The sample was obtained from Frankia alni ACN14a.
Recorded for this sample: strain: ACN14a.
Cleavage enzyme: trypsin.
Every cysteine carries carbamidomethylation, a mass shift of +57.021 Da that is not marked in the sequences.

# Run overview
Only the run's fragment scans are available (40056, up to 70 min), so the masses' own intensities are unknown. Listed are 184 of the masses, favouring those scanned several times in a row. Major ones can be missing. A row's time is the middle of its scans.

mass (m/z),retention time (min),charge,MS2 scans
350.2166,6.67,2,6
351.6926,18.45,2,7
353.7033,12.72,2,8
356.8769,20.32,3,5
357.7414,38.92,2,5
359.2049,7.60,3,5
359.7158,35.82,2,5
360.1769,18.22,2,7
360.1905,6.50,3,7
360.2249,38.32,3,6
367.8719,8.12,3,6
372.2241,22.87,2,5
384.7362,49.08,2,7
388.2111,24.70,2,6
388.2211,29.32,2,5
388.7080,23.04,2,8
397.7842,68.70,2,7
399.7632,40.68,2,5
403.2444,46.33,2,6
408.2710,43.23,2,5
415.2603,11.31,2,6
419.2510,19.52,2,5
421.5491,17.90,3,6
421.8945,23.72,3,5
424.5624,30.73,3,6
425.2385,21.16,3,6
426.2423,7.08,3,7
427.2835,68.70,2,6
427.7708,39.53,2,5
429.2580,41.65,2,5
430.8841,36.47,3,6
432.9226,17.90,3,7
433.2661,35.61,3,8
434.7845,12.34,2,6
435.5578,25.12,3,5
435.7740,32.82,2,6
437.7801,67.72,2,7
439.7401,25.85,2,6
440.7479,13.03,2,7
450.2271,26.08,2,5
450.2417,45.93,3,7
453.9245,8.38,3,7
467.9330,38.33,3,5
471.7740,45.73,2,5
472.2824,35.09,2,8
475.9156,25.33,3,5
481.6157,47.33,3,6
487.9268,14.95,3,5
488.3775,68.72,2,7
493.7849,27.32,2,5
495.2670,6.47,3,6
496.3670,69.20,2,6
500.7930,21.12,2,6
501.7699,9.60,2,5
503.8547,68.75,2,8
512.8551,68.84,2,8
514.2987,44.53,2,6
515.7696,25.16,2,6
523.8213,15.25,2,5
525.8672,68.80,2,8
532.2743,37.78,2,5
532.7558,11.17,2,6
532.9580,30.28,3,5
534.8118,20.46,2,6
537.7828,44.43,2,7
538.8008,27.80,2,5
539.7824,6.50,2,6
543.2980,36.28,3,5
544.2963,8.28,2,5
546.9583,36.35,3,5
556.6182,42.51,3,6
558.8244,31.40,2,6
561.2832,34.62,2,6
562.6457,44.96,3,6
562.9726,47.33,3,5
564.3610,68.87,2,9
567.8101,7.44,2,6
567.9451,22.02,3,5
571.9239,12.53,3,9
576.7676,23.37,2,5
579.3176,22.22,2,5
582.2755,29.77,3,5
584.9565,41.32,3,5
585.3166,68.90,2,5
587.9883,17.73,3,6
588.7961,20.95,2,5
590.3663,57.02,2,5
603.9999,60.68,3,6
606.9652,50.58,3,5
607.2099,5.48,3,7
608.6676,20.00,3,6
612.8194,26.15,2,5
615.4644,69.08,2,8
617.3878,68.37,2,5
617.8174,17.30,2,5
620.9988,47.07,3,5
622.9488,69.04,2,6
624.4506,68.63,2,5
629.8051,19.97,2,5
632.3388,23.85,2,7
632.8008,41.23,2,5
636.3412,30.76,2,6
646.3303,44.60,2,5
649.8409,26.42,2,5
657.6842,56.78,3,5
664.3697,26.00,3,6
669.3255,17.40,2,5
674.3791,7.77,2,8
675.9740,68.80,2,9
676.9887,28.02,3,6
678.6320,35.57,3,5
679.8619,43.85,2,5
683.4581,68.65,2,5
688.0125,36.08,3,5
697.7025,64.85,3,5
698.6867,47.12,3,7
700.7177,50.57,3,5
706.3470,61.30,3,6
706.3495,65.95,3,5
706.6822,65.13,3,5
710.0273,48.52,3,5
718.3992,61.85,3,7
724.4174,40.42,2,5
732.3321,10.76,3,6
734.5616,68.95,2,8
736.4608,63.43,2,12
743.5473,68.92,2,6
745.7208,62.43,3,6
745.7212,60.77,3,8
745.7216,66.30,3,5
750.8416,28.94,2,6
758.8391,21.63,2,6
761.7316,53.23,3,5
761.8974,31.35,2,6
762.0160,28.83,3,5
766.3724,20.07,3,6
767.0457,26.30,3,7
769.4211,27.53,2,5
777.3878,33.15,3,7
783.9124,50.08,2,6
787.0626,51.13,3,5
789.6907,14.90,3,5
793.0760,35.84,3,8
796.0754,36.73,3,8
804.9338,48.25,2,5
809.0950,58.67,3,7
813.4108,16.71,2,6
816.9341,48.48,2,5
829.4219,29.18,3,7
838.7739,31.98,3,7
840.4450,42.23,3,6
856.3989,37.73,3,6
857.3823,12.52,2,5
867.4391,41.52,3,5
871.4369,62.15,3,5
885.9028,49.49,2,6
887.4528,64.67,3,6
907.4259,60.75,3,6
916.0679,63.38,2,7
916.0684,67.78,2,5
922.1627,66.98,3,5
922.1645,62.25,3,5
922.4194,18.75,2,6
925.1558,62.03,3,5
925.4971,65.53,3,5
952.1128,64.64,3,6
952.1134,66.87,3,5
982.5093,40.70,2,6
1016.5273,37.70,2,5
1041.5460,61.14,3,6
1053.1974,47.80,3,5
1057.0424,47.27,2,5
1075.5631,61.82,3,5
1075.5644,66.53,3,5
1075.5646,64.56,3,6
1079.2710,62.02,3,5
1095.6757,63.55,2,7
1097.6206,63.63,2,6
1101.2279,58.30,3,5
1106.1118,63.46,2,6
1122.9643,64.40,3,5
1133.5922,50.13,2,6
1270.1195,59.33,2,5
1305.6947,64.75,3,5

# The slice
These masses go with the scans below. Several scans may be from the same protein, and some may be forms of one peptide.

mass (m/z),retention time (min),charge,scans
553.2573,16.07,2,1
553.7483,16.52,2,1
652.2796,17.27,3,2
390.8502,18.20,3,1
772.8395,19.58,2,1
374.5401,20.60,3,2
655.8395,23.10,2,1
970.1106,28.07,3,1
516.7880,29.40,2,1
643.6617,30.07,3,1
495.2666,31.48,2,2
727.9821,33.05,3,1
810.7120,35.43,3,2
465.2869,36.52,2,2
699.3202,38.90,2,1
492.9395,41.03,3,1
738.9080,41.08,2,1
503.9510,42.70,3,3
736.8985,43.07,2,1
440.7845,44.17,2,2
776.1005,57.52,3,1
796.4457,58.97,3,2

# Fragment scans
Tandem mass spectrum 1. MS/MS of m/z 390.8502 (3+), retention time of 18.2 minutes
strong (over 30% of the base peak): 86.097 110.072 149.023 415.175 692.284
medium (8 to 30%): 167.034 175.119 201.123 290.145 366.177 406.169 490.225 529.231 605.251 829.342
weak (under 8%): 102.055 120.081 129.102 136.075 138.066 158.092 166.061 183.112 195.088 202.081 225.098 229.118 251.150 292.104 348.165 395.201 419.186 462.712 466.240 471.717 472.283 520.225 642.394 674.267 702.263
Matched peaks: y1+ (175.119), y2+ (290.145), y3+ (419.186), y4+ (490.225), y5+ (605.251), y6+ (692.284), y7+ (829.342), y7++ (415.175), y8++ (471.717), y9++ (529.231), b2+ (229.118), y1-NH3+ (158.092), y6-H2O+ (674.267), y7-H2O++ (406.169), y8-H2O++ (462.712), y9-H2O++ (520.225), a2+ (201.123), HS internal (225.098), IH internal (251.150), DIH internal (366.177), immonium L/I (86.097), immonium E (102.055), immonium H (110.072)
Candidate: IDIHSDAEDR [99%]

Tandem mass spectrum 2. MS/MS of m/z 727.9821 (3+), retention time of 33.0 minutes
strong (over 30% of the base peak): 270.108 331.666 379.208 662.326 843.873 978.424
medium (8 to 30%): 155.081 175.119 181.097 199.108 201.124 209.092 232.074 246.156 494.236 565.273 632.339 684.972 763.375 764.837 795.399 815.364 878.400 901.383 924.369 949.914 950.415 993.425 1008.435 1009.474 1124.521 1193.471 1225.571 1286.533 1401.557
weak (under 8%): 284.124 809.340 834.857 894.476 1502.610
Matched peaks: y1+ (175.119), y3+ (379.208), y4+ (494.236), y5+ (565.273), y6+ (662.326), y6++ (331.666), y7+ (763.375), y8+ (878.400), y9+ (993.425), y13++ (764.837), y14++ (815.364), y15++ (843.873), y16++ (901.383), y17++ (949.914), y18++ (978.424), y19+++ (684.972), b3+ (284.124), b15++ (809.340), b2-H2O+ (209.092), b10-H2O+ (1008.435), b12-H2O+ (1286.533), b13-H2O+ (1401.557), b14-H2O+ (1502.610), a2+ (199.108), PG internal (155.081), GPD internal (270.108), y17++ isotope (950.415)
Candidate: EPGPDGTSREYDDTPADFGR [99%]
Further peaks fit a co-eluting peptide: ACTDDVYATVDAR (2+, m/z 728.82): b2+ (232.074), y2+ (246.156), y6+ (632.339), y7+ (795.399), y10+ (1124.521), y11+ (1225.571)

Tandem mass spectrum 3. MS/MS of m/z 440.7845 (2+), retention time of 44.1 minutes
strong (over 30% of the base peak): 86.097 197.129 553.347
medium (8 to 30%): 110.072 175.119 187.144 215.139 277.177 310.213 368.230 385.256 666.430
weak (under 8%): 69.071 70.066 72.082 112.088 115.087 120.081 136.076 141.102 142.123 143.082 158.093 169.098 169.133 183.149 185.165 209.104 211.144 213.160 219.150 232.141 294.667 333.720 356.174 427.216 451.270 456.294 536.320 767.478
Matched peaks: y1+ (175.119), y3+ (385.256), y4+ (456.294), y5+ (553.347), y5++ (277.177), y6+ (666.430), y6++ (333.720), y7+ (767.478), b2+ (215.139), y1-NH3+ (158.093), y3-NH3+ (368.230), y5-NH3+ (536.320), b2-H2O+ (197.129), b3-H2O+ (310.213), a2+ (187.144), PA-CO internal (141.102), PA internal (169.098), IP-CO internal (183.149), IP internal (211.144), immonium P (70.066), immonium L/I (86.097), immonium R-NH3 (112.088)
Candidate: ITIPAPLR [99%]

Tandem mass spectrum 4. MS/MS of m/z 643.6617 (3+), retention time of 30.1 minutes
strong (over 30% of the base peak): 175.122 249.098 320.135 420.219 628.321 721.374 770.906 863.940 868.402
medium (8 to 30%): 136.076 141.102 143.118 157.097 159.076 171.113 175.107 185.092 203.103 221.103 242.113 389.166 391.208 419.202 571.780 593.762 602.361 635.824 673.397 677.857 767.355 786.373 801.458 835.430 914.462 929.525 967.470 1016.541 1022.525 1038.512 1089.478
Matched peaks: y4+ (420.219), y8+ (786.373), y11++ (571.780), y12++ (628.321), y13++ (677.857), y14++ (721.374), y15++ (770.906), y16++ (835.430), y17++ (863.940), y18++ (914.462), b2+ (203.103), b4+ (389.166), b2-H2O+ (185.092), b3-H2O+ (242.113), a2+ (175.107), TG internal (159.076)
Candidate: TTGEVSVLAREPGPDGTSR [99%]
Further peaks fit a co-eluting peptide: AVVSGAGAAGVAVTR (2+, m/z 643.37): b2+ (171.113), y6+ (602.361), y7+ (673.397), y9+ (801.458), y12+ (1016.541)

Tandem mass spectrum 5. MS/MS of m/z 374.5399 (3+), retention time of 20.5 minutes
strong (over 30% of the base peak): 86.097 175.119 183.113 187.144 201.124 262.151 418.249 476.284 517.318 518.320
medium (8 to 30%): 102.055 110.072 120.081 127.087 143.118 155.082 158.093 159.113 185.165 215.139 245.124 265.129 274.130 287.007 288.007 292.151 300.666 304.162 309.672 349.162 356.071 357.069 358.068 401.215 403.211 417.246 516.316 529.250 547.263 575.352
Matched peaks: y1+ (175.119), y2+ (262.151), y4+ (476.284), y5+ (575.352), b2+ (155.082), b4+ (349.162), b6+ (547.263), y1-NH3+ (158.093), y2-NH3+ (245.124), b6-H2O+ (529.250), b6-H2O++ (265.129), a2+ (127.087), TV-H2O internal (183.113), TL-CO internal (187.144), TV internal (201.124), TL internal (215.139), immonium L/I (86.097), immonium H (110.072)
Candidate: GPHGPTVTLSR [99%]

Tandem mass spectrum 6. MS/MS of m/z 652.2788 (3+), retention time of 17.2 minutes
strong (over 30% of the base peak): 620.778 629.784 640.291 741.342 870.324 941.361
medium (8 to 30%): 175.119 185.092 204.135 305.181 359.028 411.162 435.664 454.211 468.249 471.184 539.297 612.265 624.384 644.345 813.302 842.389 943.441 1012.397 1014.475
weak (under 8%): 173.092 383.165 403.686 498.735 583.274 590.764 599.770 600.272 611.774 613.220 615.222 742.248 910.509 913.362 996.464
Matched peaks: y2+ (204.135), y3+ (305.181), y4+ (468.249), y5+ (583.274), y6+ (640.291), y7+ (741.342), y8+ (842.389), y9+ (943.441), y10+ (1014.475), b4+ (411.162), b6+ (613.220), b8+ (813.302), b9+ (870.324), b9++ (435.664), b10+ (941.361), b10++ (471.184), b11+ (1012.397), y10-H2O+ (996.464), y10-H2O++ (498.735), a4+ (383.165), a10+ (913.362), AT internal (173.092)
Candidate: SDAHSDEAGAATTTGDYTGK [99%]

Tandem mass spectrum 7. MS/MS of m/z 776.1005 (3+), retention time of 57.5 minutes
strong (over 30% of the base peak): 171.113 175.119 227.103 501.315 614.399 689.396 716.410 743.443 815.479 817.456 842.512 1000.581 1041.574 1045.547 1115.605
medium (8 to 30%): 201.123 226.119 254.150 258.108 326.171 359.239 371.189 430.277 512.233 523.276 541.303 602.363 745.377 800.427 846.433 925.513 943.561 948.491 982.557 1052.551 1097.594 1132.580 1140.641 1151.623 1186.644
Matched peaks: y1+ (175.119), y3+ (359.239), y4+ (430.277), y5+ (501.315), y6+ (614.399), y7+ (743.443), y8+ (842.512), y9+ (943.561), y10+ (1000.581), y11+ (1115.605), y12+ (1186.644), b2+ (171.113), b6+ (716.410), b7+ (815.479), b9+ (1041.574), b10+ (1140.641), y11-H2O+ (1097.594), TV internal (201.123), PE internal (227.103), EVP internal (326.171), PEVAD internal (512.233)
Candidate: GLFRLEVPEVADGTVELAAIAR [99%]

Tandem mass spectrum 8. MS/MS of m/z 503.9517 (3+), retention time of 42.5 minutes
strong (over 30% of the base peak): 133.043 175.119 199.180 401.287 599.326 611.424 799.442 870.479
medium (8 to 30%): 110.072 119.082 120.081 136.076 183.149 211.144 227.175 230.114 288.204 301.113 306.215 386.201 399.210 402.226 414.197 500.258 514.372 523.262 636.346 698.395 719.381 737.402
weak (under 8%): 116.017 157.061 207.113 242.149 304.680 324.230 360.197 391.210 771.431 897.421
Matched peaks: y1+ (175.119), y3+ (399.210), y4+ (500.258), y5+ (599.326), y6+ (698.395), y7+ (799.442), y8+ (870.479), b2+ (227.175), a2+ (199.180), AGL internal (242.149), GDAG internal (301.113), immonium H (110.072)
Candidate: LIGDAGLATVVTSHR [99%]

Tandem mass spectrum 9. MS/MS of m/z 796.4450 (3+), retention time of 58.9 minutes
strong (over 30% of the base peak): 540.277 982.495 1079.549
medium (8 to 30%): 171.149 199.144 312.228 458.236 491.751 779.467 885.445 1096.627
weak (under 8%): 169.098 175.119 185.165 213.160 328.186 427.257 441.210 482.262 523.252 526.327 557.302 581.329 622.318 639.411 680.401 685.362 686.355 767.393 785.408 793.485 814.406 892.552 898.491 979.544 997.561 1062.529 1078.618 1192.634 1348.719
Matched peaks: y1+ (175.119), y4+ (458.236), y5+ (557.302), y6+ (685.362), y7+ (814.406), y8+ (885.445), y9+ (982.495), y9++ (491.751), y10+ (1079.549), y10++ (540.277), y11+ (1192.634), y13+ (1348.719), b2+ (199.144), b3+ (312.228), b5+ (526.327), b6+ (639.411), b11+ (1096.627), y4-NH3+ (441.210), y10-NH3+ (1062.529), b8-H2O+ (779.467), b9-H2O+ (892.552), b11-H2O+ (1078.618), a2+ (171.149), PA internal (169.098), VL-CO internal (185.165), VL internal (213.160), LVD internal (328.186), VLVD internal (427.257), PPAEQ internal (523.252), PPAEQV internal (622.318)
Candidate: VVLVDLGTIEGVLPPAEQVPGER [99%]

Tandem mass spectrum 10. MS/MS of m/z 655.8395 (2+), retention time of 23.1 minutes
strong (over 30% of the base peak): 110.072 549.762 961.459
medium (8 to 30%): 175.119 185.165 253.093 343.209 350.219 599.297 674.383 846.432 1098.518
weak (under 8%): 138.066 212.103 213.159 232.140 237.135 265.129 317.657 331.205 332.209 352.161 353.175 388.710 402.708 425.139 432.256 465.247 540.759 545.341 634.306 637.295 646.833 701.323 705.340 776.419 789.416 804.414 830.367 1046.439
Matched peaks: y1+ (175.119), y2+ (232.140), y3+ (331.205), y4+ (432.256), y5+ (545.341), y6+ (674.383), y7+ (789.416), y8+ (846.432), y9+ (961.459), y10+ (1098.518), y10++ (549.762), y11++ (599.297), b2+ (213.159), b3+ (350.219), b4+ (465.247), b6+ (637.295), y10-H2O++ (540.759), b3-H2O+ (332.209), a2+ (185.165), p-H2O++ (646.833), VH internal (237.135), HD internal (253.093), VHD internal (352.161), HDGD internal (425.139), immonium H (110.072)
Candidate: IVHDGDEITVGR [99%]
Further peaks fit a co-eluting peptide: HRPQDAVLSEEGADDPAR (3+, m/z 654.98): y3+ (343.209), b5+ (634.306), y7+ (701.323), b6+ (705.340), b7+ (804.414), y8+ (830.367), y10+ (1046.439)

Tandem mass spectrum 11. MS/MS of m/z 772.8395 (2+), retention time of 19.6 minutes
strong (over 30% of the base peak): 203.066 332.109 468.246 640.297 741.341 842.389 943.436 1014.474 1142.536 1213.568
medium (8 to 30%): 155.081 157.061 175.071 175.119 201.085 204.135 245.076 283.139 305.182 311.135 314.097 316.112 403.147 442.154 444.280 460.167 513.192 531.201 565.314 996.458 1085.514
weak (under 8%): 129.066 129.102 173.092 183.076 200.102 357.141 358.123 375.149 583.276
Against scan 6, this peptide measures about 410.15 Da lighter. Recurring here: scan 6's y3+, y4+, y5+, y6+, y7+, y8+, y9+ and y10+. Shifted by that mass: that scan's b6+ to 203.066 (b2+ here), b8+ to 403.147 (b4+ here), b9+ to 460.167 (b5+ here), b10+ to 531.201 (b6+ here).
Matched peaks: y2+ (204.135), y3+ (305.182), y4+ (468.246), y5+ (583.276), y6+ (640.297), y7+ (741.341), y8+ (842.389), y9+ (943.436), y10+ (1014.474), y11+ (1085.514), y12+ (1142.536), y13+ (1213.568), b2+ (203.066), b3+ (332.109), b4+ (403.147), b5+ (460.167), b6+ (531.201), y1-H2O+ (129.102), y10-H2O+ (996.458), b3-H2O+ (314.097), b5-H2O+ (442.154), b6-H2O+ (513.192), a2+ (175.071), a4+ (375.149), AG internal (129.066), AT-H2O internal (155.081), AT internal (173.092), EA-H2O internal (183.076), AGA internal (200.102), EA internal (201.085), DE internal (245.076), DEA internal (316.112)
Candidate: SDEAGAATTTGDYTGK [99%]

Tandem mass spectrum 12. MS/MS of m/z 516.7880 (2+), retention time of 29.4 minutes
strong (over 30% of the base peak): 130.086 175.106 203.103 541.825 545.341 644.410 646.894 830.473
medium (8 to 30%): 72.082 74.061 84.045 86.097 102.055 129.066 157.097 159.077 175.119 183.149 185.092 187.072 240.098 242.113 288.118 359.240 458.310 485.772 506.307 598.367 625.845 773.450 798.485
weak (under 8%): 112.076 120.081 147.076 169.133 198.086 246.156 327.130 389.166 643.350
Matched peaks: y1+ (175.119), y2+ (246.156), y3+ (359.240), y4+ (458.310), y5+ (545.341), y6+ (644.410), y7+ (773.450), y8+ (830.473), b2+ (203.103), b4+ (389.166), b2-H2O+ (185.092), b3-H2O+ (242.113), a1+ (74.061), a2+ (175.106), TG internal (159.077), GE internal (187.072), TGE internal (288.118), immonium V (72.082), immonium E-H2O (84.045), immonium L/I (86.097), immonium E (102.055)
Candidate: TTGEVSVLAR [99%]

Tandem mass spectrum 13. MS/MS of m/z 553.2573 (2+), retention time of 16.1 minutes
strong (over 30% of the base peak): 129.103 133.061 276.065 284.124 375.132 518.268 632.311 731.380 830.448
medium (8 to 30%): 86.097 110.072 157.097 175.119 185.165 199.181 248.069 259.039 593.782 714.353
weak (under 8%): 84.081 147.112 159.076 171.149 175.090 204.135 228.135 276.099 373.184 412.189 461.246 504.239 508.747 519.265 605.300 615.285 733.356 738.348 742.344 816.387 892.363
Matched peaks: y1+ (175.119), y4+ (461.246), y5+ (518.268), y6+ (632.311), y7+ (731.380), y8+ (830.448), b2+ (276.065), b3+ (375.132), y3-NH3+ (373.184), y6-NH3+ (615.285), y7-NH3+ (714.353), a2+ (248.069)
Candidate: DCVVNGANTR [99%]

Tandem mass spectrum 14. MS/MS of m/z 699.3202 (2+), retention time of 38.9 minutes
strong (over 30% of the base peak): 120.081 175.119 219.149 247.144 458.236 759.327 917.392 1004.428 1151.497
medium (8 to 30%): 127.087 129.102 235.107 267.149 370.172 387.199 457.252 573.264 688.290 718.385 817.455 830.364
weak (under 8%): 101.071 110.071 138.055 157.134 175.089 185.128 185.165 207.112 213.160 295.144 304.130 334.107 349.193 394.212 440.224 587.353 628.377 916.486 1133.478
Matched peaks: y1+ (175.119), y3+ (387.199), y4+ (458.236), y5+ (573.264), y6+ (688.290), y7+ (759.327), y8+ (830.364), y9+ (917.392), y10+ (1004.428), y11+ (1151.497), b2+ (247.144), b3+ (394.212), y3-NH3+ (370.172), y4-H2O+ (440.224), y11-H2O+ (1133.478), a2+ (219.149), FS-CO internal (207.112), FS internal (235.107), FF-CO internal (267.149), FF internal (295.144), immonium F (120.081)
Candidate: VFFSSAADDAPDR [99%]

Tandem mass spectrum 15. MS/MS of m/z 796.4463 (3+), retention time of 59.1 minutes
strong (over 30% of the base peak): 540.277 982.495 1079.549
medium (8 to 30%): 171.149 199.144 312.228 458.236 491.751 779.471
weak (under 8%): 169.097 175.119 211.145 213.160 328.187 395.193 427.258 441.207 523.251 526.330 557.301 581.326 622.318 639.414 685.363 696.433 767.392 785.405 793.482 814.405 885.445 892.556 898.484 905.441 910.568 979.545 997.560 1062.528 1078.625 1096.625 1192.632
Same precursor as scan 9 and at about the same time. The peaks in common include scan 9's y6+, y7+, y8+, y9+, y9++, y10+, y10++ and y11+.
Matched peaks: y1+ (175.119), y4+ (458.236), y5+ (557.301), y6+ (685.363), y7+ (814.405), y8+ (885.445), y9+ (982.495), y9++ (491.751), y10+ (1079.549), y10++ (540.277), y11+ (1192.632), b2+ (199.144), b3+ (312.228), b6+ (639.414), b7+ (696.433), b9+ (910.568), b11+ (1096.625), y4-NH3+ (441.207), y10-NH3+ (1062.528), b8-H2O+ (779.471), b9-H2O+ (892.556), a2+ (171.149), PA internal (169.097), LP internal (211.145), VL internal (213.160), LVD internal (328.187), PPAE internal (395.193), VLVD internal (427.258), PPAEQ internal (523.251), PPAEQV internal (622.318)
Candidate: VVLVDLGTIEGVLPPAEQVPGER [99%]

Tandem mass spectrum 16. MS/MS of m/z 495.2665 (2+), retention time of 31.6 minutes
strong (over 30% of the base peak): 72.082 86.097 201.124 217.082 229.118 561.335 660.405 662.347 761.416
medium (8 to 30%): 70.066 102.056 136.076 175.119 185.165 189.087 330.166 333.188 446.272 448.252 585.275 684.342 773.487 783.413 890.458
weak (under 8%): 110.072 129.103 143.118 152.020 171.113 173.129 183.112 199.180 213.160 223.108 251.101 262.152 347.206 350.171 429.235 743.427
Matched peaks: y1+ (175.119), y2+ (262.152), y3+ (333.188), y4+ (446.272), y6+ (662.347), y7+ (761.416), y8+ (890.458), b2+ (229.118), b4+ (429.235), a2+ (201.124), immonium V (72.082), immonium L/I (86.097), immonium E (102.056)
Candidate: VEVTDLASR [99%]
Further peaks fit a co-eluting peptide: SEIVLTATR (2+, m/z 495.28): b2+ (217.082), b3+ (330.166), y3+ (347.206), y4+ (448.252), y5+ (561.335), y6+ (660.405), y7+ (773.487)

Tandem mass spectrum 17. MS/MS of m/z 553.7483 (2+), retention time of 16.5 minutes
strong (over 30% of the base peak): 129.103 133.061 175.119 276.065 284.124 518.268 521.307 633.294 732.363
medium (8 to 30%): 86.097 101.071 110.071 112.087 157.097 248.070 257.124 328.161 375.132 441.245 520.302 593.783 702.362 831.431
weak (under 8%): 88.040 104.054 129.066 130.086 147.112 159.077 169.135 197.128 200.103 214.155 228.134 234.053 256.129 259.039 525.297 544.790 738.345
Relative to scan 13, the neutral mass is about 0.98 Da heavier. Shared peaks include scan 13's b2+, b3+, y1+ and y5+. Moved by the same mass: that scan's y6+ to 633.294, y7+ to 732.363, y8+ to 831.431.
Matched peaks: y1+ (175.119), y5+ (518.268), y6+ (633.294), y7+ (732.363), y8+ (831.431), b2+ (276.065), b3+ (375.132), a1+ (88.040), a2+ (248.070), GA-CO internal (101.071), GA internal (129.066), immonium R-NH3 (112.087)
Candidate: DCVVN(deam)GANTR [99%]

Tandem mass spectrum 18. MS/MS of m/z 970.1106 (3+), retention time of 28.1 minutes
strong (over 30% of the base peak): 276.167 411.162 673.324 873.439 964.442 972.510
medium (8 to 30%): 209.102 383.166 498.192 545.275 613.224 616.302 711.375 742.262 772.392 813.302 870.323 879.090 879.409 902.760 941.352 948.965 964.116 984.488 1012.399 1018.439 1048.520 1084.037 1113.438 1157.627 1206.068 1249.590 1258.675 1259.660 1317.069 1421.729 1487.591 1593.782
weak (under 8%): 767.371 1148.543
Against scan 6, the neutral mass is about 953.50 Da heavier. Recurring here: that scan's b4+, b6+, b8+, b9+, b10+ and b11+. Shifted by that mass: scan 6's y2+ to 1157.627 (y12+ here), y3+ to 1258.675 (y13+ here), y4+ to 1421.729 (y14+ here), y6+ to 1593.782 (y16+ here).
Matched peaks: y2+ (276.167), y6+ (616.302), y7+ (673.324), y8+ (772.392), y9+ (873.439), y10+ (972.510), y12+ (1157.627), y13+ (1258.675), y14+ (1421.729), y14++ (711.375), y16+ (1593.782), y19++ (948.965), y20++ (984.488), y22++ (1048.520), y23++ (1084.037), y24++ (1148.543), y25++ (1206.068), y26++ (1249.590), y28+++ (902.760), b4+ (411.162), b5+ (498.192), b6+ (613.224), b7+ (742.262), b8+ (813.302), b9+ (870.323), b10+ (941.352), b11+ (1012.399), b12+ (1113.438), b16+ (1487.591), b21++ (1018.439), b28++ (1317.069), a4+ (383.166), p-H2O+++ (964.116), p-NH3+++ (964.442), AH internal (209.102)
Candidate: SDAHSDEAGAATTTGDYTGKVTVGGPADTR [99%]

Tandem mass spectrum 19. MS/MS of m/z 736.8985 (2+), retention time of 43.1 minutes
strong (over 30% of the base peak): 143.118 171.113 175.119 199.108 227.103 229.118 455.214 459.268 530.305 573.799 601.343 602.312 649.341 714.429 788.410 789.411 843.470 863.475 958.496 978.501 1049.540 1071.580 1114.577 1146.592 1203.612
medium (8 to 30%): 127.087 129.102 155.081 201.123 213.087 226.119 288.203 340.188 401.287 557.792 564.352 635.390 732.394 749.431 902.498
Matched peaks: y1+ (175.119), y2+ (288.203), y3+ (401.287), y4+ (564.352), y5+ (635.390), y6+ (749.431), y7+ (863.475), y8+ (978.501), y9+ (1049.540), y10+ (1146.592), y10++ (573.799), y11+ (1203.612), y11++ (602.312), b2+ (171.113), a2+ (143.118), GP-CO internal (127.087), GP internal (155.081), GPA internal (226.119)
Candidate: VAVGPADNNAYLLR [99%]

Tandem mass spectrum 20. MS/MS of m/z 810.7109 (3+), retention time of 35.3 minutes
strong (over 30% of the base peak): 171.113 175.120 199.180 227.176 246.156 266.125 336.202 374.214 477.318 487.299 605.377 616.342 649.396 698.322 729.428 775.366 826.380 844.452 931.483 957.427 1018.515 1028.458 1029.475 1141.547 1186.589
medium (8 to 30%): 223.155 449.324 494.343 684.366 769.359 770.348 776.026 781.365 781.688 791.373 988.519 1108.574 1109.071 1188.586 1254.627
Matched peaks: no ion series assigned
Candidate: unidentified

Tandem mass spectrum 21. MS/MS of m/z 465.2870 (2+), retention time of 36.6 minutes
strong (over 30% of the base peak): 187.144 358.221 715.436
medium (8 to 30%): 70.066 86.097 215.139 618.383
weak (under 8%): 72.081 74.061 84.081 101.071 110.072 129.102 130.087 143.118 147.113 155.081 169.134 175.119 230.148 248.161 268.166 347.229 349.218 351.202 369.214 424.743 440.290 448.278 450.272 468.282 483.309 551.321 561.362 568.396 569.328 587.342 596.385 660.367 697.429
Matched peaks: y1+ (147.113), y2+ (248.161), y3+ (347.229), y4+ (448.278), y5+ (561.362), y6+ (618.383), y7+ (715.436), y7++ (358.221), b2+ (215.139), b4+ (369.214), y1-H2O+ (129.102), y1-NH3+ (130.087), y2-H2O+ (230.148), y7-H2O+ (697.429), y7-H2O++ (349.218), b4-H2O+ (351.202), a1+ (74.061), a2+ (187.144), PG internal (155.081), LPG internal (268.166), PGLTV internal (468.282), PGLTVT internal (569.328), immonium P (70.066), immonium V (72.081), immonium K-NH3 (84.081), immonium L/I (86.097)
Candidate: TLPGLTVTK [99%]

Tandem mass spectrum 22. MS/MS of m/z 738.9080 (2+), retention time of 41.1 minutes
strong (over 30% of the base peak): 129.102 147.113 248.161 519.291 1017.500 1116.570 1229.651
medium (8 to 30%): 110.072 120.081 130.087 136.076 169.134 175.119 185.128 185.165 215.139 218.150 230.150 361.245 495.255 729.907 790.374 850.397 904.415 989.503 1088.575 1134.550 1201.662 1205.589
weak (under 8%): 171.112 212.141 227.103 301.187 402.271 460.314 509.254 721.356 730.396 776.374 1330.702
Matched peaks: y1+ (147.113), y2+ (248.161), y3+ (361.245), y4+ (460.314), b6+ (790.374), b8+ (904.415), b9+ (1017.500), b9++ (509.254), b10+ (1116.570), b11+ (1229.651), b12+ (1330.702), y1-H2O+ (129.102), y1-NH3+ (130.087), y2-H2O+ (230.150), a9+ (989.503), a10+ (1088.575), a11+ (1201.662), p-H2O++ (729.907), p-NH3++ (730.396), GL internal (171.112), IT internal (215.139), immonium F (120.081)
Candidate: FRDELEGGLVITK [99%]

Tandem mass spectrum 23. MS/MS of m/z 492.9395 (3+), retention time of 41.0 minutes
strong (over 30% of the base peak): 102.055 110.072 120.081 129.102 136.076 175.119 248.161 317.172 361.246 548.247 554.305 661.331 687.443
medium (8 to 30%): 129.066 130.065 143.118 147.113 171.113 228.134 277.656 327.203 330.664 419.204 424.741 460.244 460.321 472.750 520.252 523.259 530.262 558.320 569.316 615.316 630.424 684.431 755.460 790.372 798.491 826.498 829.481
The same neutral mass as scan 22, in a different charge state and at about the same time. Shared peaks include scan 22's b6+, y1+, y2+ and y3+.
Matched peaks: y1+ (147.113), y2+ (248.161), y3+ (361.246), y6+ (630.424), y7+ (687.443), b3+ (419.204), b4+ (548.247), b5+ (661.331), b6+ (790.372), y1-H2O+ (129.102), a4+ (520.252), GGL internal (228.134), GGLV internal (327.203), immonium E (102.055), immonium F (120.081)
Candidate: FRDELEGGLVITK [99%]

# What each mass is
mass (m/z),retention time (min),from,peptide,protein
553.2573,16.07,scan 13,DCVVNGANTR,mraZ
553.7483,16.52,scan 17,DCVVN(deam)GANTR,mraZ
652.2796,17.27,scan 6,SDAHSDEAGAATTTGDYTGK,Zn-dependent hydrolase (Q0RGZ7)
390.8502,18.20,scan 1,IDIHSDAEDR,nusA
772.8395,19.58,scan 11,SDEAGAATTTGDYTGK,Zn-dependent hydrolase (Q0RGZ7)
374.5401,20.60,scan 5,GPHGPTVTLSR,nusA
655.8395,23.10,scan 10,IVHDGDEITVGR,Zn-dependent hydrolase (Q0RGZ7)
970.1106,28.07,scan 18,SDAHSDEAGAATTTGDYTGKVTVGGPADTR,Zn-dependent hydrolase (Q0RGZ7)
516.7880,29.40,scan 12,TTGEVSVLAR,nusA
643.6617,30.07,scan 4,TTGEVSVLAREPGPDGTSR,nusA
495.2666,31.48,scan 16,VEVTDLASR,nusA
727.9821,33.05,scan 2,EPGPDGTSREYDDTPADFGR,nusA
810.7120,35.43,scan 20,unlabelled,-
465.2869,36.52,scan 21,TLPGLTVTK,Zn-dependent hydrolase (Q0RGZ7)
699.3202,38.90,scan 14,VFFSSAADDAPDR,mraZ
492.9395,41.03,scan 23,FRDELEGGLVITK,mraZ
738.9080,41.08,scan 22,FRDELEGGLVITK,mraZ
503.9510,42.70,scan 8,LIGDAGLATVVTSHR,Zn-dependent hydrolase (Q0RGZ7)
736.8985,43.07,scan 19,VAVGPADNNAYLLR,Zn-dependent hydrolase (Q0RGZ7)
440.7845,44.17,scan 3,ITIPAPLR,mraZ
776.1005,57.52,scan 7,GLFRLEVPEVADGTVELAAIAR,nusA
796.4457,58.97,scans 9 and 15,VVLVDLGTIEGVLPPAEQVPGER,nusA

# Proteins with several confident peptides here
- Scans 1, 2, 4, 5, 7, 9, 12, 15 and 16: 8 peptides of Transcription termination/antitermination protein NusA (nusA, Q0RDS2). These scans cover residues 51-80, 129-151, 168-178, 186-207, 275-283 and 316-325 of its 365 residues.
- Scans 3, 13, 14, 17, 22 and 23: 4 peptides of Transcriptional regulator MraZ (mraZ, Q0RNQ0). These scans cover residues 22-34, 71-83, 87-94 and 102-111 of its 143 residues.
- Scans 6, 8, 10, 11, 18, 19 and 21: 7 peptides of Zn-dependent hydrolase (FRAAL4596, Q0RGZ7). These scans cover residues 2-54, 76-90 and 126-137 of its 233 residues.